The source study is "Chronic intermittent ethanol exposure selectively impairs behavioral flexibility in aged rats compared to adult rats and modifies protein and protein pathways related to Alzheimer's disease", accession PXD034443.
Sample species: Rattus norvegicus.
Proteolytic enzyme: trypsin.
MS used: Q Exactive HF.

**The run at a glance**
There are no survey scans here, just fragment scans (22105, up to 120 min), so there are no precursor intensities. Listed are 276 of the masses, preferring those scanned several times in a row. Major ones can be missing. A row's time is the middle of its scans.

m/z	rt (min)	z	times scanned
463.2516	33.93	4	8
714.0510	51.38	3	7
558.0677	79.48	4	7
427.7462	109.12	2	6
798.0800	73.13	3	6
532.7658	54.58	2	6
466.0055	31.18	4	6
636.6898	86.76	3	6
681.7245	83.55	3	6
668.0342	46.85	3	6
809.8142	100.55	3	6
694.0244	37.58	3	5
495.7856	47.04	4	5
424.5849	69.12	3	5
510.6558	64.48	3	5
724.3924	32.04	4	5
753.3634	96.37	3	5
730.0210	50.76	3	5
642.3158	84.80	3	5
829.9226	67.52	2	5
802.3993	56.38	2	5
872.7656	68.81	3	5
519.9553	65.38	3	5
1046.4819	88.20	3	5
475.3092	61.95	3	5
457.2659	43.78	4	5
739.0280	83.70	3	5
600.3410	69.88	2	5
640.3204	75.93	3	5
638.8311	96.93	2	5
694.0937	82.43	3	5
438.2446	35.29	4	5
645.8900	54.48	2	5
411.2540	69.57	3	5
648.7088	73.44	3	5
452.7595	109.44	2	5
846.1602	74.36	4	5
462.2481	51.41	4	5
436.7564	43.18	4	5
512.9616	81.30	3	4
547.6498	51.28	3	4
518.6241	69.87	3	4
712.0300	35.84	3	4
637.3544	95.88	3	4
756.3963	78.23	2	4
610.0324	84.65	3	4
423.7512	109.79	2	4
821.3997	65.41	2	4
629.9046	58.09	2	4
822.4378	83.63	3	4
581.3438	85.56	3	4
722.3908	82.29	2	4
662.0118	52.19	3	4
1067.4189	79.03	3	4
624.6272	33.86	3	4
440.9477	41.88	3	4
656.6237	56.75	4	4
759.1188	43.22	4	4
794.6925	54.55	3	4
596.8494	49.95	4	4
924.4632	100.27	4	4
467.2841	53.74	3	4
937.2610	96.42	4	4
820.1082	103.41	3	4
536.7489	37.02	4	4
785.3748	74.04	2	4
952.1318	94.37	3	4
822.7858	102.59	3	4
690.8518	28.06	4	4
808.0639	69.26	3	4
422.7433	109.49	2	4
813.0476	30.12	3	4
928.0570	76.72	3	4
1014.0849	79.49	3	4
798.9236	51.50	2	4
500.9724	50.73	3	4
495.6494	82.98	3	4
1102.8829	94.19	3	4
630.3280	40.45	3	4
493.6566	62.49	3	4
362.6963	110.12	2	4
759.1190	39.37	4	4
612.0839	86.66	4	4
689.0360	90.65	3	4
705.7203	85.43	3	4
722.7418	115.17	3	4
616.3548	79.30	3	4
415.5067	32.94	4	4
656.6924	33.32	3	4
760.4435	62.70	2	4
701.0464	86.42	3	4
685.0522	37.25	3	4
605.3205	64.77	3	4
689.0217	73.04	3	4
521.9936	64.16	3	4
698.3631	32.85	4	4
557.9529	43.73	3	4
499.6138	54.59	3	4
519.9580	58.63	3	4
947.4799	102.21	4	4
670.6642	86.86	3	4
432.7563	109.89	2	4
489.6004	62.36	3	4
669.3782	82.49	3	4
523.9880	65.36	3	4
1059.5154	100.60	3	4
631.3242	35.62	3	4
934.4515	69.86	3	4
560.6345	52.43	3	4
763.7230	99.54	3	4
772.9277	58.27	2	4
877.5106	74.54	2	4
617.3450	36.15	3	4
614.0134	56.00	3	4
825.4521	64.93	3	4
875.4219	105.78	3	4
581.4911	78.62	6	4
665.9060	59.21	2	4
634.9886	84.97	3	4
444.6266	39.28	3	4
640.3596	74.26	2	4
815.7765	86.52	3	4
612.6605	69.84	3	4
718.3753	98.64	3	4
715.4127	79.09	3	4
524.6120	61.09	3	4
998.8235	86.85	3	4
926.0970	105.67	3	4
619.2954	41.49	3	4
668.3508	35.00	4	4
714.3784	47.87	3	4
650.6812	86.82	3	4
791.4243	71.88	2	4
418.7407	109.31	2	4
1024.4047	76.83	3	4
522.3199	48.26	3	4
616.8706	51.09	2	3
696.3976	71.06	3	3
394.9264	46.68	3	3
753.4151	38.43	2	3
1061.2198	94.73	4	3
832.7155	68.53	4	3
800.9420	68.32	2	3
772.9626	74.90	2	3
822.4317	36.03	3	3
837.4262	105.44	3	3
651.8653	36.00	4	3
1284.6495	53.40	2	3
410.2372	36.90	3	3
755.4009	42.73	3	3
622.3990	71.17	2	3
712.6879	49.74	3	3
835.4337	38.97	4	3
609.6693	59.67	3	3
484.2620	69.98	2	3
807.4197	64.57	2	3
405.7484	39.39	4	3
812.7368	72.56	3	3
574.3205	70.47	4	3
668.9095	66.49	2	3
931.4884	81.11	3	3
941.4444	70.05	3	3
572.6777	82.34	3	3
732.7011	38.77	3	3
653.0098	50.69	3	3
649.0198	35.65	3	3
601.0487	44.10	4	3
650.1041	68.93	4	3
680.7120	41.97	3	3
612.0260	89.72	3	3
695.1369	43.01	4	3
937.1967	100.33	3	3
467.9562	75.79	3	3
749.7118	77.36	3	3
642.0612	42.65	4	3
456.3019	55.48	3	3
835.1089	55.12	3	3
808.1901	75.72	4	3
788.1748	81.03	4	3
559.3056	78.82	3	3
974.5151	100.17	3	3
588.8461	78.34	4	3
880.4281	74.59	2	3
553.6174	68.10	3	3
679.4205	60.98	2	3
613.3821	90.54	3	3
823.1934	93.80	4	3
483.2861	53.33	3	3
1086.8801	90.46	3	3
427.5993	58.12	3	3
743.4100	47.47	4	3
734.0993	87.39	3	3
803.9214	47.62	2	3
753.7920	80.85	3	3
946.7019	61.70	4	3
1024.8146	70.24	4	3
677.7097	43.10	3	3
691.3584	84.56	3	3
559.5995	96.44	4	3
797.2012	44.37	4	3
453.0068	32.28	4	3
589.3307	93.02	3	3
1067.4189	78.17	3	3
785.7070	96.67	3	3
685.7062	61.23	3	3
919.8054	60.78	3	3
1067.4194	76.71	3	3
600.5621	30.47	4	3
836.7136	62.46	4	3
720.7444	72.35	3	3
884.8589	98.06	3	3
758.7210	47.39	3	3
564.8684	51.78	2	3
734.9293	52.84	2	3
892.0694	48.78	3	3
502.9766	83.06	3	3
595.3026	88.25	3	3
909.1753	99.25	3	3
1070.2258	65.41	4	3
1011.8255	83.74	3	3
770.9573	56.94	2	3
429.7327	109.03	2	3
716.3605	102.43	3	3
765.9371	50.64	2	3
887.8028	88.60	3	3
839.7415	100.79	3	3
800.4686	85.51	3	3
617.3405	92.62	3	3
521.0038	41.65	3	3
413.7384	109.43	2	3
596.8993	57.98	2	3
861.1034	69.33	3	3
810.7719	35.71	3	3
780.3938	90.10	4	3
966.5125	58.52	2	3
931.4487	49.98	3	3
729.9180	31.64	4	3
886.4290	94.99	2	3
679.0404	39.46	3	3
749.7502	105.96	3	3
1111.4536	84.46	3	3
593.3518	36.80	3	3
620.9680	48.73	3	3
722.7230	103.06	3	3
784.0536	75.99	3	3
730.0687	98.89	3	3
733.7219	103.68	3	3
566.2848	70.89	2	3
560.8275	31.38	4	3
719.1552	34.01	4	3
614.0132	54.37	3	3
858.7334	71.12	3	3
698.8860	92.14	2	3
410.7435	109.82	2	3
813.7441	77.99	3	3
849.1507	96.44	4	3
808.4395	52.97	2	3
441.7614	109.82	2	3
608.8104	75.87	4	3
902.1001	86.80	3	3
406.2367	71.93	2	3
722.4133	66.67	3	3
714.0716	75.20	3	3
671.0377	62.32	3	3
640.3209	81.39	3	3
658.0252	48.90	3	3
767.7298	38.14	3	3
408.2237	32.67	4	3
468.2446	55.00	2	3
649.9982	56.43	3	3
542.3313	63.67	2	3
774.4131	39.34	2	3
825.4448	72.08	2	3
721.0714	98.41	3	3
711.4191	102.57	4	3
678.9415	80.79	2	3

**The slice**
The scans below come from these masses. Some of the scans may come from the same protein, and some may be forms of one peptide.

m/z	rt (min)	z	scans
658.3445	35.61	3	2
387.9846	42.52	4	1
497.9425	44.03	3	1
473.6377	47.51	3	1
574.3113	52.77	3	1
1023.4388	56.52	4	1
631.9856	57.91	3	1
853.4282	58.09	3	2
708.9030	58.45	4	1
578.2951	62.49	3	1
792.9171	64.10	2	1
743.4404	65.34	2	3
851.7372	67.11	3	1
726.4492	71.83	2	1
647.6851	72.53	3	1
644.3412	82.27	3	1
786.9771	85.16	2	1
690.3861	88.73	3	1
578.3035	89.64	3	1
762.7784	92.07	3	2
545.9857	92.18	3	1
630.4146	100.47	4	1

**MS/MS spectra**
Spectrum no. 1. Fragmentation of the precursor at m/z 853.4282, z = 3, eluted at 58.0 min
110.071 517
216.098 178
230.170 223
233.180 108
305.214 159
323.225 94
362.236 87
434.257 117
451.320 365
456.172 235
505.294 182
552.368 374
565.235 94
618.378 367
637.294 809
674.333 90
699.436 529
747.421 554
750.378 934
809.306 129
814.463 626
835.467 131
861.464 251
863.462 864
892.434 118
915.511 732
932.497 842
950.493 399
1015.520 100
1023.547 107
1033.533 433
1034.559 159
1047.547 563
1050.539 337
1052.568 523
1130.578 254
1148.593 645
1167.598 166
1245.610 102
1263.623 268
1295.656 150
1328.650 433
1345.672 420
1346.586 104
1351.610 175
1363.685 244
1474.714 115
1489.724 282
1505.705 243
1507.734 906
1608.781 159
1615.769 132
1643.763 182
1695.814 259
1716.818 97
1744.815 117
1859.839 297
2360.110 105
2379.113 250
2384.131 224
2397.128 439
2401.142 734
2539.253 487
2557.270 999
Possible identities:
1) [TMTpro]-GC[Carbamidomethyl]DLISTPDQDHTDFTK[TMTpro] [0.99]
Source protein: Thiamine pyrophosphokinase (Tpk1, A0A9K3Y7A3)
Peak annotations: 750.378 = b4, 1507.734 = y10, 863.462 = b5, 637.294 = b3, 915.511 = y5, 1148.593 = b8, 814.463 = y4, 699.436 = y3, 1052.568 = y6, 110.071 = Imm-H, 1033.533 = b7-18, 950.493 = b6, 552.368 = y2, 451.320 = y1, 1859.839 = b14, 1489.724 = y10-18, 1263.623 = b9, 1695.814 = y12, 1130.578 = b8-18, 456.172 = PDQD internal, 1643.763 = b12, 1167.598 = y7, 305.214 = tag ion, 1034.559 = y6-18, 1608.781 = y11, 1295.656 = y8, 1615.769 = a12, 835.467 = a5, 1744.815 = b13, 1245.610 = b9-18, 1716.818 = a13, 362.236 = b1

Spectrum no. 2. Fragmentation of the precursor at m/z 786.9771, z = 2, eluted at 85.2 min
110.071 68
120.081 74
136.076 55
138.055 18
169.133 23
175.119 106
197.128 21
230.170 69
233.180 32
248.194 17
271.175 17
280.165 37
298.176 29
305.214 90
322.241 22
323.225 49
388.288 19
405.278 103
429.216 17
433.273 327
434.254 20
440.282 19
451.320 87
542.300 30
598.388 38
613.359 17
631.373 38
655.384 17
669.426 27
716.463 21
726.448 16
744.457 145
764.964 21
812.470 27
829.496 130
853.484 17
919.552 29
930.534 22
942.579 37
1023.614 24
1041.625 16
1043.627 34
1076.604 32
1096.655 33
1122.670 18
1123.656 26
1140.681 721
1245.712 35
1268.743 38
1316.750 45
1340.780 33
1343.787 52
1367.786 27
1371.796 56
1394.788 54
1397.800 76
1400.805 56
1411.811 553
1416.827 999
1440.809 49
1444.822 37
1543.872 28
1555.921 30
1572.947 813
Possible identities:
1) [TMTpro]-QPTLPVTMLIR [0.99]
Source protein: Nuclear pore complex protein Nup50 (Nup50, O08587)
Peak annotations: 1572.947 = precursor, 1140.681 = y10, 433.273 = b1, 744.457 = b4, 829.496 = y7, 175.119 = y1, 405.278 = a1, 305.214 = tag ion, 631.373 = b3, 280.165 = PVT-18 internal, 942.579 = y8, 1043.627 = y9, 542.300 = PVTML internal, 298.176 = PVT internal, 812.470 = y7-17, 1123.656 = y10-17, 1023.614 = b7-18, 716.463 = a4, 1122.670 = y10-18, 429.216 = PVTM internal, 271.175 = y2-17, 613.359 = b3-18, 655.384 = PVTMLI internal, 726.448 = b4-18, 1041.625 = b7

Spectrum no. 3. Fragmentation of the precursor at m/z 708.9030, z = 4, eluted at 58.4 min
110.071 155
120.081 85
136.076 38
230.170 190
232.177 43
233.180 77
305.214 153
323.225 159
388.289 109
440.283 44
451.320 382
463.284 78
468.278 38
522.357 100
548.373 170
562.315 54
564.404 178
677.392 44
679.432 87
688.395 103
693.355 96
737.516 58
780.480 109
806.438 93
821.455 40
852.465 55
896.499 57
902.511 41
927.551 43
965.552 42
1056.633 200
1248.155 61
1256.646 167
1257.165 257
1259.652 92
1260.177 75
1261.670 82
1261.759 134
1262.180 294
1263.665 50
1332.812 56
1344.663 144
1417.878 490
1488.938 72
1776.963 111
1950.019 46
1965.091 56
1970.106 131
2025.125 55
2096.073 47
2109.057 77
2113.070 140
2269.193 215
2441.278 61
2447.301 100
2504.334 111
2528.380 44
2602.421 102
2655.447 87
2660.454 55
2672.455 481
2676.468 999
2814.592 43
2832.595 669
Possible identities:
1) [TMTpro]-K[TMTpro]FGDK[TMTpro]PC[Carbamidomethyl]C[Carbamidomethyl]FTDLK[TMTpro] [0.99]
Source protein: N-alpha-acetyltransferase 25, NatB auxiliary subunit (Naa25, Q6QI44)
Peak annotations: 2832.595 = precursor, 451.320 = y1, 2269.193 = b11, 1056.633 = b4, 564.404 = y2, 305.214 = tag ion, 1344.663 = y8, 1776.963 = y9, 780.480 = y4, 679.432 = y3, 120.081 = Imm-F, 1488.938 = b5, 737.516 = b1, 2096.073 = y12, 927.551 = y5

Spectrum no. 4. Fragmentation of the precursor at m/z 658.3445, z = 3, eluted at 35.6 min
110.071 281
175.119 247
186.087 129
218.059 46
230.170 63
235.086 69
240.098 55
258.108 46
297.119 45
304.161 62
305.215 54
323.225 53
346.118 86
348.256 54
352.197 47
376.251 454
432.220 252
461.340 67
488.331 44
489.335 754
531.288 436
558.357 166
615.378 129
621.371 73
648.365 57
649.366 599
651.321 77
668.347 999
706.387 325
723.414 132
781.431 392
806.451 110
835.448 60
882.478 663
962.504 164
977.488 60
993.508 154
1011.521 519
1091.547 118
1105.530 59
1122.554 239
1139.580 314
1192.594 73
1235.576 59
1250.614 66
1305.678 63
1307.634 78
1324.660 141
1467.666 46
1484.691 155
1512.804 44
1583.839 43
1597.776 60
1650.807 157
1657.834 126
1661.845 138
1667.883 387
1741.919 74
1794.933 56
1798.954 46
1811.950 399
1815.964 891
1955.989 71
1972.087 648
Possible identities:
1) [TMTpro]-AIC[Carbamidomethyl]GQQETLHVQER [0.99]
Source protein: Mitochondrial adenyl nucleotide antiporter SLC25A23 (Slc25a23, M0R4V4)
Peak annotations: 668.347 = y5, 489.335 = b2, 882.478 = y7, 649.366 = b3, 1011.521 = y8, 376.251 = b1, 531.288 = y4, 781.431 = y6, 706.387 = b4, 1139.580 = y9, 110.071 = Imm-H, 432.220 = y3, 175.119 = y1, 1122.554 = y9-17, 962.504 = b6, 1484.691 = y12, 993.508 = y8-18, 1324.660 = y11, 186.087 = GQ internal, 1091.547 = b7, 346.118 = C[Carbamidomethyl]GQ internal, 1307.634 = y11-17, 651.321 = y5-17, 621.371 = a3, 1192.594 = b8, 461.340 = a2, 1250.614 = y10-17, 1305.678 = b9, 304.161 = y2, 1597.776 = y13, 240.098 = QE-18 internal, 305.215 = tag ion, 348.256 = a1, 352.197 = TLH internal, 218.059 = C[Carbamidomethyl]G internal, 1467.666 = y12-17, 258.108 = QE internal

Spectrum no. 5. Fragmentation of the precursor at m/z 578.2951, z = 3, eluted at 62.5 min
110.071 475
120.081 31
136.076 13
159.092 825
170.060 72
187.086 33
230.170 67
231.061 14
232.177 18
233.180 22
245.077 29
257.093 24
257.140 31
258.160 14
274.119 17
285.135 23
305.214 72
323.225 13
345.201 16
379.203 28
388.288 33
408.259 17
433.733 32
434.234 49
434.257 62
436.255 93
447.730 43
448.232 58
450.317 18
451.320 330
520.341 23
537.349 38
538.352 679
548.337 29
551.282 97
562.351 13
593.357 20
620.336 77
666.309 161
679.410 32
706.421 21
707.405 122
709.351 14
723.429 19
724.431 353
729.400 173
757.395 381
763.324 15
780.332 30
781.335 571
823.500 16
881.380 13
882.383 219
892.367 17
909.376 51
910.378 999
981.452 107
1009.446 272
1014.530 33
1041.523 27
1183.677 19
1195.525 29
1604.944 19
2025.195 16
Possible identities:
1) [TMTpro]-MDDDEVWSK[TMTpro] [0.99]
Source protein: Metabotropic glutamate receptor 5 (Grm5, P31424)
Peak annotations: 910.378 = b5, 159.092 = Imm-W, 538.352 = y2, 781.335 = b4, 724.431 = y3, 451.320 = y1, 1009.446 = b6, 882.383 = a5, 666.309 = b3, 707.405 = y3-17, 981.452 = a6, 551.282 = b2, 436.255 = b1, 305.214 = tag ion, 245.077 = DE internal, 1195.525 = b7, 520.341 = y2-18, 706.421 = y3-18, 408.259 = a1, 892.367 = b5-18, 274.119 = WS internal, 823.500 = y4, 763.324 = b4-18, 231.061 = DD internal

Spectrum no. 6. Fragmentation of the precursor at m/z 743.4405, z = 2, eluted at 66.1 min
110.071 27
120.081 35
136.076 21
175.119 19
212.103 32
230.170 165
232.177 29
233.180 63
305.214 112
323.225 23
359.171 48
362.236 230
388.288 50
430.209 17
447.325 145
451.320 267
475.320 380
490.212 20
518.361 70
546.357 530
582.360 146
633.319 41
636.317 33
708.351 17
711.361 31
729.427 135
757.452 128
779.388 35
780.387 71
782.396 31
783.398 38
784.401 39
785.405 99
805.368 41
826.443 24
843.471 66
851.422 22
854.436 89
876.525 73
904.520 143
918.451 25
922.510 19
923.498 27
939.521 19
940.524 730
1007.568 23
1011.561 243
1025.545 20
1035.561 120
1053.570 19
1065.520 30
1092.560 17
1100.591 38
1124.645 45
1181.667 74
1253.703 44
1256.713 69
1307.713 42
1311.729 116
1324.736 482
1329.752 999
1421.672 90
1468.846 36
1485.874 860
Possible identities:
1) [TMTpro]-GIAPNFMK[TMTpro] [0.60]
2) [TMTpro]-GLAPNFMK[TMTpro] [0.40]
I/L variants: identical fragment masses.
Source protein: Mitochondrial adenyl nucleotide antiporter SLC25A23 (Slc25a23, M0R4V4)
Peak annotations (top candidate): 1485.874 = precursor, 940.524 = y5, 546.357 = b3, 475.320 = b2, 451.320 = y1, 1011.561 = y6, 362.236 = b1, 582.360 = y2, 447.325 = a2, 904.520 = b6, 729.427 = y3, 757.452 = b5, 1035.561 = b7, 305.214 = tag ion, 876.525 = a6, 518.361 = a3, 843.471 = y4, 359.171 = PNF internal, 1124.645 = y7, 120.081 = Imm-F, 212.103 = PN internal, 923.498 = y5-17, 826.443 = y4-17, 1007.568 = a7, 490.212 = PNFM internal, 430.209 = APNF internal

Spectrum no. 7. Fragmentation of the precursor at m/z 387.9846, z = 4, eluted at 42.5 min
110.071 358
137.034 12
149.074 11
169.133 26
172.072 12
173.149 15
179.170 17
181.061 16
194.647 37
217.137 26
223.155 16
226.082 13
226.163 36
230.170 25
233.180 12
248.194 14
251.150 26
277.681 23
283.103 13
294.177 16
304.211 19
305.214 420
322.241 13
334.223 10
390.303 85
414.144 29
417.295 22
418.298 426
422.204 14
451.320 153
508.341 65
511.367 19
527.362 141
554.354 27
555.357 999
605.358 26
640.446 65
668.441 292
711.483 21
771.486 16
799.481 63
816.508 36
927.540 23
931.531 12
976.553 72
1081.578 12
Possible identities:
1) [TMTpro]-IHLMQNGK[TMTpro] [0.99]
Source protein: Synaptotagmin-1 (Syt1, P21707) (or a close relative)
Peak annotations: 555.357 = b2, 418.298 = b1, 305.214 = tag ion, 110.071 = Imm-H, 668.441 = b3, 451.320 = y1, 527.362 = a2, 390.303 = a1, 640.446 = a3, 508.341 = y2, 799.481 = b4, 226.163 = y1^2, 251.150 = HL internal, 605.358 = y3-17, 927.540 = b5, 223.155 = HL-28 internal, 771.486 = a4, 172.072 = NG internal, 1081.578 = b7-17

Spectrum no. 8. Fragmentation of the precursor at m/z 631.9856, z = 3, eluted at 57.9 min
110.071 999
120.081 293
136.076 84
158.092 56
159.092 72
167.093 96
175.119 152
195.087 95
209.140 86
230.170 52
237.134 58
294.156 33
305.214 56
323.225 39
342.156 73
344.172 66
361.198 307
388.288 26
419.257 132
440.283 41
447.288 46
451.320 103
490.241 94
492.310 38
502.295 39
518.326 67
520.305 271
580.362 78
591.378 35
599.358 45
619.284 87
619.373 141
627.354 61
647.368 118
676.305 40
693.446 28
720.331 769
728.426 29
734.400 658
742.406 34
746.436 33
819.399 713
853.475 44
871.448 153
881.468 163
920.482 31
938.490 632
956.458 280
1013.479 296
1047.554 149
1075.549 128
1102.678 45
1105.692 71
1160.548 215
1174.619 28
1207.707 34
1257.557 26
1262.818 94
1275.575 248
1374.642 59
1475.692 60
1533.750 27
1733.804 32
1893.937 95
Possible identities:
1) [TMTpro]-NTVDFGHVTEEWR [0.99]
Source protein: Synaptotagmin-1 (Syt1, P21707)
Peak annotations: 110.071 = Imm-H, 720.331 = y5, 819.399 = y6, 734.400 = b4, 938.490 = b6, 361.198 = y2, 1013.479 = y8, 120.081 = Imm-F, 956.458 = y7, 520.305 = b2, 1275.575 = y10, 1160.548 = y9, 881.468 = b5, 175.119 = y1, 1047.554 = a7, 619.373 = b3, 419.257 = b1, 1075.549 = b7, 167.093 = GH-28 internal, 195.087 = GH internal, 1893.937 = precursor, 490.241 = y3, 619.284 = y4, 209.140 = HV-28 internal, 342.156 = FGH internal, 159.092 = Imm-W, 344.172 = y2-17, 1475.692 = y12, 1374.642 = y11, 237.134 = HV internal, 158.092 = y1-17, 305.214 = tag ion, 853.475 = a5, 502.295 = b2-18, 492.310 = a2, 591.378 = a3, 294.156 = GHV internal, 920.482 = b6-18, 1174.619 = b8, 1533.750 = b11, 1257.557 = y10-18

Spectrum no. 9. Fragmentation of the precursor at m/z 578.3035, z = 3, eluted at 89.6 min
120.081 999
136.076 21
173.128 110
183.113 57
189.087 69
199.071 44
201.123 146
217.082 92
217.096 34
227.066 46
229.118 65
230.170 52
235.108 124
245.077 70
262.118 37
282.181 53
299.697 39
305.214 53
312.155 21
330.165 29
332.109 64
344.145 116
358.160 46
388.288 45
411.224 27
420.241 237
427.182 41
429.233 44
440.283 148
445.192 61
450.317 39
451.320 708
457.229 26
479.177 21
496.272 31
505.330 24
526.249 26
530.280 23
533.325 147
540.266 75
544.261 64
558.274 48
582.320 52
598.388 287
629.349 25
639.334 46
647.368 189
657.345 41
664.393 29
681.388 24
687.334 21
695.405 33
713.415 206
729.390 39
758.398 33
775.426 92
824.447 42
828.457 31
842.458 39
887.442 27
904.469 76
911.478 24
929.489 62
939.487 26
Possible identities:
1) VTVEDLFSEDFK[TMTpro] [0.99]
Source protein: A-type potassium channel modulatory protein DPP6 (Dpp6, P46101)
Peak annotations: 120.081 = Imm-F, 451.320 = y1, 598.388 = y2, 713.415 = y3, 201.123 = b2, 235.108 = FS internal, 344.145 = VED internal, 173.128 = a2, 217.082 = SE internal, 245.077 = ED internal, 189.087 = SE-28 internal, 229.118 = VE internal, 544.261 = b5, 332.109 = SED internal, 929.489 = y5, 445.192 = TVED internal, 183.113 = b2-18, 305.214 = tag ion, 282.181 = b3-18, 639.334 = b6-18, 358.160 = EDL internal, 227.066 = ED-18 internal, 429.233 = b4, 199.071 = SE-18 internal, 824.447 = y4-18, 657.345 = b6, 842.458 = y4, 299.697 = y2^2, 217.096 = FS-18 internal, 695.405 = y3-18, 330.165 = TVE internal, 411.224 = b4-18, 457.229 = VEDL internal, 526.249 = b5-18, 629.349 = a6, 911.478 = y5-18, 479.177 = FSED internal, 312.155 = TVE-18 internal

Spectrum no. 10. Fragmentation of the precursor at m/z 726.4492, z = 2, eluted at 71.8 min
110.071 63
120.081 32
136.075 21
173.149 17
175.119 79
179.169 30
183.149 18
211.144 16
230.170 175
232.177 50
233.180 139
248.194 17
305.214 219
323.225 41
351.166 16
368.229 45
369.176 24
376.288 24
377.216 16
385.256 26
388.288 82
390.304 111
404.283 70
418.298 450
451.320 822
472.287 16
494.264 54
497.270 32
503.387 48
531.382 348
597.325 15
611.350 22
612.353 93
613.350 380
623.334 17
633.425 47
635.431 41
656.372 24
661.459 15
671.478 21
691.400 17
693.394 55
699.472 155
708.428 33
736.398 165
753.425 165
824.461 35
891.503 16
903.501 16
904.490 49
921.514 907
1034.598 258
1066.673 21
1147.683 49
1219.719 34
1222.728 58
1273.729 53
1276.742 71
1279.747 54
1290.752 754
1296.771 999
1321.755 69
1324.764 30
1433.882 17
Possible identities:
1) [TMTpro]-LIPAPPSSPLR [0.99]
Source protein: CCR4-NOT transcription complex subunit 10 (Cnot10, Q5XIA4)
Peak annotations: 921.514 = y9, 418.298 = b1, 531.382 = b2, 1034.598 = y10, 305.214 = tag ion, 736.398 = y7-17, 753.425 = y7, 699.472 = b4, 390.304 = a1, 175.119 = y1, 904.490 = y9-17, 503.387 = a2, 368.229 = y3-17, 824.461 = y8, 385.256 = y3, 656.372 = y6, 369.176 = PPSS internal, 671.478 = a4, 903.501 = y9-18, 377.216 = y7^2, 472.287 = y4

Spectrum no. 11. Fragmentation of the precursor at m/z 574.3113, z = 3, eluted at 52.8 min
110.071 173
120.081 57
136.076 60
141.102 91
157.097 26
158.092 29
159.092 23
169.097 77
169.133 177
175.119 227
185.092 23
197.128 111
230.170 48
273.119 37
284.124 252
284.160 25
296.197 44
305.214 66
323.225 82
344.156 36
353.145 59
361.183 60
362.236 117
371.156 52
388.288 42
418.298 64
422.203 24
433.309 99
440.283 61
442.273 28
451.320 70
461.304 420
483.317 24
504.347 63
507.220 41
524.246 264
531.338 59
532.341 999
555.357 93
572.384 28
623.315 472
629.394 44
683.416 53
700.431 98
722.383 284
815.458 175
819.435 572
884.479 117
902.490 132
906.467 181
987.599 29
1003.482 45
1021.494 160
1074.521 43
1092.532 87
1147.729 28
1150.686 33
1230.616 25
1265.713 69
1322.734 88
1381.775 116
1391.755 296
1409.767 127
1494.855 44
Possible identities:
1) [TMTpro]-GVAPADSPVVYADR [0.99]
Source protein: LIM and cysteine-rich domains protein 1 (Lmcd1, Q6AYF2)
Peak annotations: 532.341 = b3, 819.435 = y7, 623.315 = y5, 461.304 = b2, 722.383 = y6, 524.246 = y4, 284.124 = PAD internal, 175.119 = y1, 906.467 = y8, 169.133 = PV-28 internal, 815.458 = b6, 1021.494 = y9, 902.490 = b7, 362.236 = b1, 884.479 = b7-18, 197.128 = PV internal, 433.309 = a2, 700.431 = b5, 141.102 = AP-28 internal, 1092.532 = y10, 169.097 = AP internal, 305.214 = tag ion, 504.347 = a3, 361.183 = y3, 136.076 = Imm-Y, 371.156 = PADS internal, 1003.482 = y9-18, 296.197 = PVV internal, 629.394 = b4, 1074.521 = y10-18, 507.220 = y4-17, 273.119 = y2-17, 344.156 = y3-17, 158.092 = y1-17, 157.097 = SP-28 internal, 284.160 = SPV internal, 185.092 = SP internal

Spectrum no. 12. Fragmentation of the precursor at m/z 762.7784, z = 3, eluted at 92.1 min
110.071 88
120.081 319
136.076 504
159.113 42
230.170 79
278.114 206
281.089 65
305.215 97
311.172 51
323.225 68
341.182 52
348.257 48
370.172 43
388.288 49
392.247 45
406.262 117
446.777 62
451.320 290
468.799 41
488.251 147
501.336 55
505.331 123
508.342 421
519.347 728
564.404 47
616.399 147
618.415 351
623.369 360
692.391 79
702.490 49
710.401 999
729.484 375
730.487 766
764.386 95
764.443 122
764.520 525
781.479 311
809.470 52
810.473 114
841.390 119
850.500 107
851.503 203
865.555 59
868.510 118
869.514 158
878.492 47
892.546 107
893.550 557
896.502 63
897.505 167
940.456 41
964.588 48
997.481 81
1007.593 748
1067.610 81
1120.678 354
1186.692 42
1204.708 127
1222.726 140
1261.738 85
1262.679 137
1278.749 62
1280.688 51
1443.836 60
Possible identities:
1) [TMTpro]-TIPLYNLTGLSVSN[Deamidated]GK[TMTpro] [0.99]
Source protein: Unconventional myosin-Id (Myo1d, Q63357)
Peak annotations: 710.401 = y4, 519.347 = b2, 136.076 = Imm-Y, 508.342 = y2, 729.484 = b4, 623.369 = y3, 451.320 = y1, 488.251 = PLYN internal, 616.399 = b3, 406.262 = b1, 892.546 = b5, 305.215 = tag ion, 692.391 = y4-18, 896.502 = y6, 501.336 = b2-18, 809.470 = y5, 878.492 = y6-18

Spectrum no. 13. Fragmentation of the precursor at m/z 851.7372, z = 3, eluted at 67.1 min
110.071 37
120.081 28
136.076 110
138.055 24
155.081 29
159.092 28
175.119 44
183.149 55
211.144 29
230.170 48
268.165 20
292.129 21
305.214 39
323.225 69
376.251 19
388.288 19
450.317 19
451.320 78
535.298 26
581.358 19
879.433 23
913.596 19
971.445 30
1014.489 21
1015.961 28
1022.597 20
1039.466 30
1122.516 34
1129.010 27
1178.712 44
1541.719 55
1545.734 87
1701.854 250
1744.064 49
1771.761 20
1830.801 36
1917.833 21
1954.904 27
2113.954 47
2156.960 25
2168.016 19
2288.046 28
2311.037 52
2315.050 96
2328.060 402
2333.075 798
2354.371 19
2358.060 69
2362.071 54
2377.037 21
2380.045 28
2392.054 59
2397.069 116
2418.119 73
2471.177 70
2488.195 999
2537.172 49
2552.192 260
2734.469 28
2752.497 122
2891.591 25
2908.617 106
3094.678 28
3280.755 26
Possible identities:
1) [TMTpro]-AM[Oxidation]LSGPGQFAENETNEVNFR and a sodium ion in place of a proton (+21.982 Da), position not fixed by the fragments [0.40]
Source protein: Elongin-C (Eloc, P83941), if the peptide is right
Peak annotations: 1545.734 = b12, 2362.071 = b19-17, 2113.954 = y19-64, 175.119 = y1, 305.214 = tag ion, 1830.801 = y16, 1122.516 = y9, 1015.961 = y18^2, 120.081 = Imm-F, 1954.904 = b16-64, 535.298 = y4, 879.433 = y7, 1917.833 = y17, 2168.016 = b18-64, 376.251 = b1

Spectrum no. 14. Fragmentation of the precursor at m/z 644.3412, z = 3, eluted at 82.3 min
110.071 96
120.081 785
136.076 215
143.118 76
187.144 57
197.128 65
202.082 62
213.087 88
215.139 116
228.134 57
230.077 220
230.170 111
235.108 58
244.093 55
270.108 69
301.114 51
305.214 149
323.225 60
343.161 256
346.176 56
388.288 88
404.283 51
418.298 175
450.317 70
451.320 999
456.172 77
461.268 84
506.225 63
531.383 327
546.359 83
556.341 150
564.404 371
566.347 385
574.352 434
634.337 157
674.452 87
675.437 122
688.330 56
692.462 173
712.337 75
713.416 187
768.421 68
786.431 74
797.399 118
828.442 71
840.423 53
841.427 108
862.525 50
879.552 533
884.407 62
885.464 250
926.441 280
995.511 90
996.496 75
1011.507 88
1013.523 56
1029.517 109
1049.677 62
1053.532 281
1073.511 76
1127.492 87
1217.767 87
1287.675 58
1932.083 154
Possible identities:
1) NDIYVTLVQGDFDK[TMTpro] [0.99]
Source protein: Dedicator of cyto-kinesis 1 (Dock1, A0ABK0LYE1)
Peak annotations: 451.320 = y1, 120.081 = Imm-F, 566.347 = y2, 343.161 = b3, 885.464 = y5, 230.077 = b2, 136.076 = Imm-Y, 713.416 = y3, 305.214 = tag ion, 215.139 = TL internal, 1029.517 = b9-17, 995.511 = y6-18, 996.496 = y6-17, 828.442 = y4, 197.128 = TL-18 internal, 506.225 = b4, 202.082 = a2, 187.144 = TL-28 internal, 228.134 = VQ internal, 1013.523 = y6, 688.330 = b6-18, 301.114 = QGD internal

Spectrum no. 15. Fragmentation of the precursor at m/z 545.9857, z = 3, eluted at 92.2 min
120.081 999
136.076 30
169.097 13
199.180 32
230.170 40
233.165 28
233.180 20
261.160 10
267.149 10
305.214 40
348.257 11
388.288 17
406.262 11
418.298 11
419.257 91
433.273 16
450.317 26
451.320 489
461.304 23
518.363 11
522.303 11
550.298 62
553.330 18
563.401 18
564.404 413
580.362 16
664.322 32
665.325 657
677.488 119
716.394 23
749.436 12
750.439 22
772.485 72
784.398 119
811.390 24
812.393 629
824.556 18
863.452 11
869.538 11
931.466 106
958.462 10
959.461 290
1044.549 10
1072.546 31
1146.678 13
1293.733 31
Possible identities:
1) [TMTpro]-NMDFFLLK[TMTpro] [0.99]
Source protein: A-type potassium channel modulatory protein DPP6 (Dpp6, P46101)
Peak annotations: 120.081 = Imm-F, 665.325 = b3, 812.393 = b4, 451.320 = y1, 564.404 = y2, 959.461 = b5, 677.488 = y3, 784.398 = a4, 931.466 = a5, 419.257 = b1, 550.298 = b2, 305.214 = tag ion, 1072.546 = b6, 233.165 = FL-28 internal, 824.556 = y4, 522.303 = a2, 261.160 = FL internal, 1044.549 = a6

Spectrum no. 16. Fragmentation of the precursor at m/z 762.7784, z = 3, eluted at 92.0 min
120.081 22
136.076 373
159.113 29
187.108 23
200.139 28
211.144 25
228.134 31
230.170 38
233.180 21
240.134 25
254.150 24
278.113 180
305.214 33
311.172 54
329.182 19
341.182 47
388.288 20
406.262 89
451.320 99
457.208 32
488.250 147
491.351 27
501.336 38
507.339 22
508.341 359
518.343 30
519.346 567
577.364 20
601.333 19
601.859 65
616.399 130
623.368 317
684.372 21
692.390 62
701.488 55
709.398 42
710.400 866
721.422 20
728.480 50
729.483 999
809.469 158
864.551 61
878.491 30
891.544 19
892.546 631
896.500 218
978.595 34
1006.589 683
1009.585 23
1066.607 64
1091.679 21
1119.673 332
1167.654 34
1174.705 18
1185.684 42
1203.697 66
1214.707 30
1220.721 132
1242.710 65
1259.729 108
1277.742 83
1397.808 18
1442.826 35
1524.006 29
The same precursor as scan 12 and at about the same time. Shared peaks include scan 12's b4, b5, y1, y2, y3, y4, y5 and y6.
Possible identities:
1) [TMTpro]-TIPLYNLTGLSVSN[Deamidated]GK[TMTpro] [0.99]
Source protein: Unconventional myosin-Id (Myo1d, Q63357)
Peak annotations: 729.483 = b4, 710.400 = y4, 1006.589 = b6, 892.546 = b5, 519.346 = b2, 136.076 = Imm-Y, 508.341 = y2, 1119.673 = b7, 623.368 = y3, 896.500 = y6, 278.113 = YN internal, 809.469 = y5, 488.250 = PLYN internal, 1220.721 = b8, 616.399 = b3, 1259.729 = b9-18, 451.320 = y1, 406.262 = b1, 1277.742 = b9, 1203.697 = b8-17, 1066.607 = y8, 692.390 = y4-18, 864.551 = a5, 701.488 = a4, 311.172 = NLT-18 internal, 501.336 = b2-18, 1167.654 = y9, 978.595 = a6, 305.214 = tag ion, 228.134 = NL internal, 878.491 = y6-18, 159.113 = SV-28 internal, 200.139 = NL-28 internal, 491.351 = a2, 211.144 = IP internal, 1009.585 = y7, 187.108 = SV internal, 1091.679 = a7, 601.333 = PLYNL internal, 329.182 = NLT internal

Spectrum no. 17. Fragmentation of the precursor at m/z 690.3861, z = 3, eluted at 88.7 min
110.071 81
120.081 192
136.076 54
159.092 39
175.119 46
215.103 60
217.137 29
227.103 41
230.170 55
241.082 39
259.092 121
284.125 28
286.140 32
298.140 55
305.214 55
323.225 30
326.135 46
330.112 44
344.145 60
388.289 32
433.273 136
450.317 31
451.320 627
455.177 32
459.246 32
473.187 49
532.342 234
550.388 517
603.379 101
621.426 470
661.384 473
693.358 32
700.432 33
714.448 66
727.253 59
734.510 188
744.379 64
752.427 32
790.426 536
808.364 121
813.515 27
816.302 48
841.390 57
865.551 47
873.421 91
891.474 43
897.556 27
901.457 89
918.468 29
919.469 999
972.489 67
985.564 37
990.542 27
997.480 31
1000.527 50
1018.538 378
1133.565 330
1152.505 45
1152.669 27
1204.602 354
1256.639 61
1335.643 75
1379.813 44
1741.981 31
Possible identities:
1) [TMTpro]-QVEEEVDAMLAVK[TMTpro] [0.99]
Source protein: Synaptotagmin-1 (Syt1, P21707)
Peak annotations: 919.469 = b5, 451.320 = y1, 790.426 = b4, 550.388 = y2, 661.384 = b3, 621.426 = y3, 1018.538 = b6, 1204.602 = b8, 1133.565 = b7, 532.342 = b2, 734.510 = y4, 433.273 = b1, 259.092 = EE internal, 901.457 = b5-18, 1335.643 = b9, 344.145 = EVD internal, 215.103 = VD internal, 305.214 = tag ion, 1000.527 = b6-18, 473.187 = EEVD internal, 865.551 = y5, 326.135 = EVD-18 internal, 891.474 = a5, 241.082 = EE-18 internal, 286.140 = VDA internal, 990.542 = a6

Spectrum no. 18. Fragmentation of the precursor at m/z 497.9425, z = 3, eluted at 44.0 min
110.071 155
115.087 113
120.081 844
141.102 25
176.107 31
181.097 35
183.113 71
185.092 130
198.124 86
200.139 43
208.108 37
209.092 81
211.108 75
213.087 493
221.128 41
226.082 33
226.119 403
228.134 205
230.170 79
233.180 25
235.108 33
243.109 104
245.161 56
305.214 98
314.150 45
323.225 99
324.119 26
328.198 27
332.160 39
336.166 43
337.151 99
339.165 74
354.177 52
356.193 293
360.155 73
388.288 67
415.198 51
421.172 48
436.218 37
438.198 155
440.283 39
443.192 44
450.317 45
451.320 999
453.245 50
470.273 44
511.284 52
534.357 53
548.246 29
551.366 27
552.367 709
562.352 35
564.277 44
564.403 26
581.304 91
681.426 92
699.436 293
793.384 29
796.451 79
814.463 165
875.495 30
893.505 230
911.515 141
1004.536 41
Possible identities:
1) LNQPQPDFTK[TMTpro] [0.99]
Source protein: Unconventional myosin-Id (Myo1d, Q63357)
Peak annotations: 451.320 = y1, 120.081 = Imm-F, 552.367 = y2, 213.087 = PD internal, 226.119 = QP internal, 356.193 = b3, 699.436 = y3, 893.505 = y5-18, 228.134 = b2, 814.463 = y4, 438.198 = PQPD internal, 911.515 = y5, 185.092 = PD-28 internal, 243.109 = NQ internal, 305.214 = tag ion, 681.426 = y3-18, 581.304 = b5, 198.124 = QP-28 internal, 796.451 = y4-18, 211.108 = b2-17, 339.165 = b3-17, 360.155 = PDF internal, 534.357 = y2-18, 354.177 = QPQ internal, 511.284 = y6-18^2, 453.245 = b4, 564.277 = b5-17, 200.139 = a2, 436.218 = b4-17, 793.384 = b7, 328.198 = a3

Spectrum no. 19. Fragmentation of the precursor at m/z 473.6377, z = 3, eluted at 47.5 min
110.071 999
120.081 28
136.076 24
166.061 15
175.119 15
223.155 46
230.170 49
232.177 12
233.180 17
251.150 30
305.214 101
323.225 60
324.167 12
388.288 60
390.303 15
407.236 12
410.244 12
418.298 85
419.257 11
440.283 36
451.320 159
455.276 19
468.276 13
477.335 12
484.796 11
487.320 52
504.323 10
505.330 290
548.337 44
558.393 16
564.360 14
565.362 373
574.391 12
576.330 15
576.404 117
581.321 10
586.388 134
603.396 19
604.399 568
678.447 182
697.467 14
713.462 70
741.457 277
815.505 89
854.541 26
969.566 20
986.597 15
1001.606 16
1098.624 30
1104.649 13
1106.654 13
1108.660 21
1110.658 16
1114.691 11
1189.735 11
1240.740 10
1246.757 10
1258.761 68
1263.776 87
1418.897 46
Possible identities:
1) [TMTpro]-LSVHINK[TMTpro] [0.99]
Source protein: Metabotropic glutamate receptor 5 (Grm5, P31424)
Peak annotations: 110.071 = Imm-H, 604.399 = b3, 565.362 = y2, 505.330 = b2, 741.457 = b4, 678.447 = y3, 451.320 = y1, 586.388 = b3-18, 576.404 = a3, 305.214 = tag ion, 815.505 = y4, 418.298 = b1, 713.462 = a4, 487.320 = b2-18, 1418.897 = precursor, 223.155 = HI-28 internal, 548.337 = y2-17, 251.150 = HI internal, 854.541 = b5, 1001.606 = y6, 390.303 = a1, 477.335 = a2, 324.167 = SVH internal, 484.796 = b6^2

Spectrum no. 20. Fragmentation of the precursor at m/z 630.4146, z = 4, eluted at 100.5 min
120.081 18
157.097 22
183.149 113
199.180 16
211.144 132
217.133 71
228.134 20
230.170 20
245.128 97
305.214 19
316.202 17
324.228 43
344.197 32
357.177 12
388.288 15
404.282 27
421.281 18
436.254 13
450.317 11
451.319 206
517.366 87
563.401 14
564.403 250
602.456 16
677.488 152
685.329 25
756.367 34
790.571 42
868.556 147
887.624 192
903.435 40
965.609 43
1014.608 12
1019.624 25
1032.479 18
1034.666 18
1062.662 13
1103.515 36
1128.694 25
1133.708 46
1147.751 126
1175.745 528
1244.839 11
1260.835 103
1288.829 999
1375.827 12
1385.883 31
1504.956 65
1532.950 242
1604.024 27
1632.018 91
Possible identities:
1) [TMTpro]-MK[TMTpro]PPLIPFVPLILK[TMTpro] [0.99]
Source protein: Rap guanine nucleotide exchange factor like 1 (Rapgefl1, A0A8J8XFA0)
Peak annotations: 1288.829 = b6, 1175.745 = b5, 564.403 = y2, 1532.950 = b8, 451.319 = y1, 887.624 = y5, 677.488 = y3, 868.556 = b2, 211.144 = PL internal, 1147.751 = a5, 183.149 = PL-28 internal, 1260.835 = a6, 245.128 = PF internal, 1632.018 = b9, 217.133 = PF-28 internal, 1504.956 = a8, 324.228 = PLI internal, 965.609 = b3, 790.571 = y4, 344.197 = PFV internal, 1385.883 = b7, 1604.024 = a9, 305.214 = tag ion, 120.081 = Imm-F, 1034.666 = b13^2, 421.281 = PPLI internal, 1062.662 = b4, 436.254 = b1

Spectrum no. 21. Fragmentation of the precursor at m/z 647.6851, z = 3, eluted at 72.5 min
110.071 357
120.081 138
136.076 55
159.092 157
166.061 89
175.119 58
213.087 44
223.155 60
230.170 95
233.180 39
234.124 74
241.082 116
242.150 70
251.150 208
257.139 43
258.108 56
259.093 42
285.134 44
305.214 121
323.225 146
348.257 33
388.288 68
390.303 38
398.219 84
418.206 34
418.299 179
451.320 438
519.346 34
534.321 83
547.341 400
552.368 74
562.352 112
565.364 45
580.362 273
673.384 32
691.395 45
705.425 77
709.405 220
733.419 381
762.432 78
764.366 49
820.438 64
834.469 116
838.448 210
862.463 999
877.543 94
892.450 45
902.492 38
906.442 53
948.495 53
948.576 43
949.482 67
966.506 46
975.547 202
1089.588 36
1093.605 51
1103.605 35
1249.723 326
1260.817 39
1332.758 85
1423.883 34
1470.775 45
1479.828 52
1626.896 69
Possible identities:
1) [TMTpro]-LEWELQEEEK[TMTpro] [0.99]
Source protein: Pre-mRNA-splicing factor SYF2 (Syf2, Q4QRB2)
Peak annotations: 862.463 = b4, 451.320 = y1, 547.341 = b2, 733.419 = b3, 580.362 = y2, 709.405 = y3, 838.448 = y4, 975.547 = b5, 418.299 = b1, 159.092 = Imm-W, 305.214 = tag ion, 834.469 = a4, 241.082 = EE-18 internal, 562.352 = y2-18, 705.425 = a3, 242.150 = LQ internal, 949.482 = y5-17, 820.438 = y4-18, 258.108 = QE internal, 948.495 = y5-18, 966.506 = y5, 691.395 = y3-18, 259.093 = EE internal, 390.303 = a1, 1103.605 = b6, 519.346 = a2

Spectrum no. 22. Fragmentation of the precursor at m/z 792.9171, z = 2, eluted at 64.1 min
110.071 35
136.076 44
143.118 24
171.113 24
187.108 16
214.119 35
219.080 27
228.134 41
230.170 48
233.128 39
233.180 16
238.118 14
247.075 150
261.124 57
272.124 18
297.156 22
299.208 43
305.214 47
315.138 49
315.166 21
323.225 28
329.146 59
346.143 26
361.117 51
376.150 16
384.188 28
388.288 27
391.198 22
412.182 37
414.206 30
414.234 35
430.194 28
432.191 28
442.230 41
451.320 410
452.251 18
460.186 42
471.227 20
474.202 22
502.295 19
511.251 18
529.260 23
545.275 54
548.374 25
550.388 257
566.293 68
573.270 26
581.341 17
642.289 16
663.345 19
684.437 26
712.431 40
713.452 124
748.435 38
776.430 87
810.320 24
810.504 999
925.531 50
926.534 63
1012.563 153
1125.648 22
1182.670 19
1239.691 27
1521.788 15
Possible identities:
1) MDVGGLSDPYVK[TMTpro] [0.99]
Source protein: Synaptotagmin-1 (Syt1, P21707) (or a close relative)
Peak annotations: 810.504 = y4, 451.320 = y1, 550.388 = y2, 1012.563 = y6, 247.075 = b2, 713.452 = y3, 329.146 = DVGG internal, 261.124 = PY internal, 545.275 = a6, 925.531 = y5, 305.214 = tag ion, 136.076 = Imm-Y, 460.186 = b5, 228.134 = GGL internal, 233.128 = PY-28 internal, 214.119 = VGG internal, 432.191 = a5, 1239.691 = y9, 219.080 = a2, 346.143 = b3, 573.270 = b6, 143.118 = GL-28 internal, 171.113 = GL internal, 1125.648 = y7, 315.166 = GGLS internal, 1182.670 = y8, 272.124 = DVG internal, 642.289 = b7-18, 376.150 = DPY internal

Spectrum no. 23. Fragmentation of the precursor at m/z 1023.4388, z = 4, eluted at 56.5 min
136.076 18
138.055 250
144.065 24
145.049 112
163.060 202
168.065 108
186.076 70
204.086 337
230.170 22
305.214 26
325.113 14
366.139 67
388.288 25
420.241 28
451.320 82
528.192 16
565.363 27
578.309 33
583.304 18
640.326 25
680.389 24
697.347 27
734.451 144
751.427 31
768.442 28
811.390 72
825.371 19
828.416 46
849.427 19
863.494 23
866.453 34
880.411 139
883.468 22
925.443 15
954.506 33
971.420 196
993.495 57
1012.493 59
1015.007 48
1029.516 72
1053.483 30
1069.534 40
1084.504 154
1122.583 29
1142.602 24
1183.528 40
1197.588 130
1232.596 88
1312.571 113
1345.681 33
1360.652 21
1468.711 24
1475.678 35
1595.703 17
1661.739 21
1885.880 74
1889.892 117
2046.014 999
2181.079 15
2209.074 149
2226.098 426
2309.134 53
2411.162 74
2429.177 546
Possible identities:
1) [TMTpro]-DYGGNC[Carbamidomethyl]LIYDADN[Glycan:HexNAc2Hex9]K[TMTpro] [0.90]
Source protein: Phosphatidylserine synthase 2 (Ptdss2, B2GV22)
Peak annotations: 2429.177 = Y1, 2226.098 = Y0, 204.086 = HexNAc oxonium, 138.055 = HexNAc fragment oxonium, 971.420 = b6, 1084.504 = b7, 1197.588 = b8, 168.065 = HexNAc-2H2O oxonium, 451.320 = y1, 811.390 = b5, 1029.516 = y6, 186.076 = HexNAc-H2O oxonium, 366.139 = HexHexNAc oxonium, 1012.493 = y6-17, 1475.678 = b10, 866.453 = y5, 751.427 = y4, 420.241 = b1, 565.363 = y2, 697.347 = b4, 305.214 = tag ion, 640.326 = b3, 1142.602 = y7, 144.065 = HexNAc fragment oxonium, 680.389 = y3, 1360.652 = b9, 1661.739 = b12, 849.427 = y5-17, 583.304 = b2, 136.076 = Imm-Y, 528.192 = Hex2HexNAc oxonium

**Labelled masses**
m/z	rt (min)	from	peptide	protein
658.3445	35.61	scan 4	[TMTpro]-AIC[Carbamidomethyl]GQQETLHVQER	Slc25a23
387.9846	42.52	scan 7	[TMTpro]-IHLMQNGK[TMTpro]	Syt1 (or a close relative)
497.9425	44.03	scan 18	LNQPQPDFTK[TMTpro]	Myo1d
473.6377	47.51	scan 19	[TMTpro]-LSVHINK[TMTpro]	Grm5
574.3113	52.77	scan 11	[TMTpro]-GVAPADSPVVYADR	Lmcd1
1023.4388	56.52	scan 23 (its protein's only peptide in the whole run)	[TMTpro]-DYGGNC[Carbamidomethyl]LIYDADN[Glycan:HexNAc2Hex9]K[TMTpro]	Ptdss2 (rests on one peptide)
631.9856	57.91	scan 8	[TMTpro]-NTVDFGHVTEEWR	Syt1
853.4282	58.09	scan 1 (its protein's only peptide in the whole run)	[TMTpro]-GC[Carbamidomethyl]DLISTPDQDHTDFTK[TMTpro]	Tpk1 (rests on one peptide)
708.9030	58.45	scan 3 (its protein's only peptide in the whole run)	[TMTpro]-K[TMTpro]FGDK[TMTpro]PC[Carbamidomethyl]C[Carbamidomethyl]FTDLK[TMTpro]	Naa25 (rests on one peptide)
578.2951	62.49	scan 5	[TMTpro]-MDDDEVWSK[TMTpro]	Grm5
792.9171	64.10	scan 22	MDVGGLSDPYVK[TMTpro]	Syt1 (or a close relative)
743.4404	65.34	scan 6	[TMTpro]-GIAPNFMK[TMTpro] (I or L uncertain)	Slc25a23
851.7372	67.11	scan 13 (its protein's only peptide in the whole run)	[TMTpro]-AM[Oxidation]LSGPGQFAENETNEVNFR with a sodium ion in place of a proton (+21.982 Da) (unlocalised) (only a guess)	Eloc, if the peptide is right (rests on one peptide)
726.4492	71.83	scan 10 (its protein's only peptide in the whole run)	[TMTpro]-LIPAPPSSPLR	Cnot10 (rests on one peptide)
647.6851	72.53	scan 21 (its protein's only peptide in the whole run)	[TMTpro]-LEWELQEEEK[TMTpro]	Syf2 (rests on one peptide)
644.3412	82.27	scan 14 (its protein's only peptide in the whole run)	NDIYVTLVQGDFDK[TMTpro]	Dock1 (rests on one peptide)
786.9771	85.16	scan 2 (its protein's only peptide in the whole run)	[TMTpro]-QPTLPVTMLIR	Nup50 (rests on one peptide)
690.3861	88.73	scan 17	[TMTpro]-QVEEEVDAMLAVK[TMTpro]	Syt1
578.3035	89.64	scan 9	VTVEDLFSEDFK[TMTpro]	Dpp6
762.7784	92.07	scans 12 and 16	[TMTpro]-TIPLYNLTGLSVSN[Deamidated]GK[TMTpro]	Myo1d
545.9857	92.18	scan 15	[TMTpro]-NMDFFLLK[TMTpro]	Dpp6
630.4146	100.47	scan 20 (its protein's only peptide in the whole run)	[TMTpro]-MK[TMTpro]PPLIPFVPLILK[TMTpro]	Rapgefl1 (rests on one peptide)

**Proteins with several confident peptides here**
- Scans 4 and 6: 2 peptides of Mitochondrial adenyl nucleotide antiporter SLC25A23 (Slc25a23, M0R4V4). These scans cover residues 268-281 and 436-443 of its 544 residues.
- Scans 5 and 19: 2 peptides of Metabotropic glutamate receptor 5 (Grm5, P31424). These scans cover residues 493-501 and 932-938 of its 1203 residues.
- Scans 7, 8, 17 and 22: 4 peptides of Synaptotagmin-1 (Syt1, P21707). These scans cover residues 248-260, 302-321 and 408-420 of its 421 residues. 2 of the peptides could also come from a close relative.
- Scans 9 and 15: 2 peptides of A-type potassium channel modulatory protein DPP6 (Dpp6, P46101). These scans cover residues 125-136 and 540-547 of its 859 residues.
- Scans 12, 16 and 18: 2 peptides of Unconventional myosin-Id (Myo1d, Q63357). These scans cover residues 898-913 and 985-994 of its 1006 residues.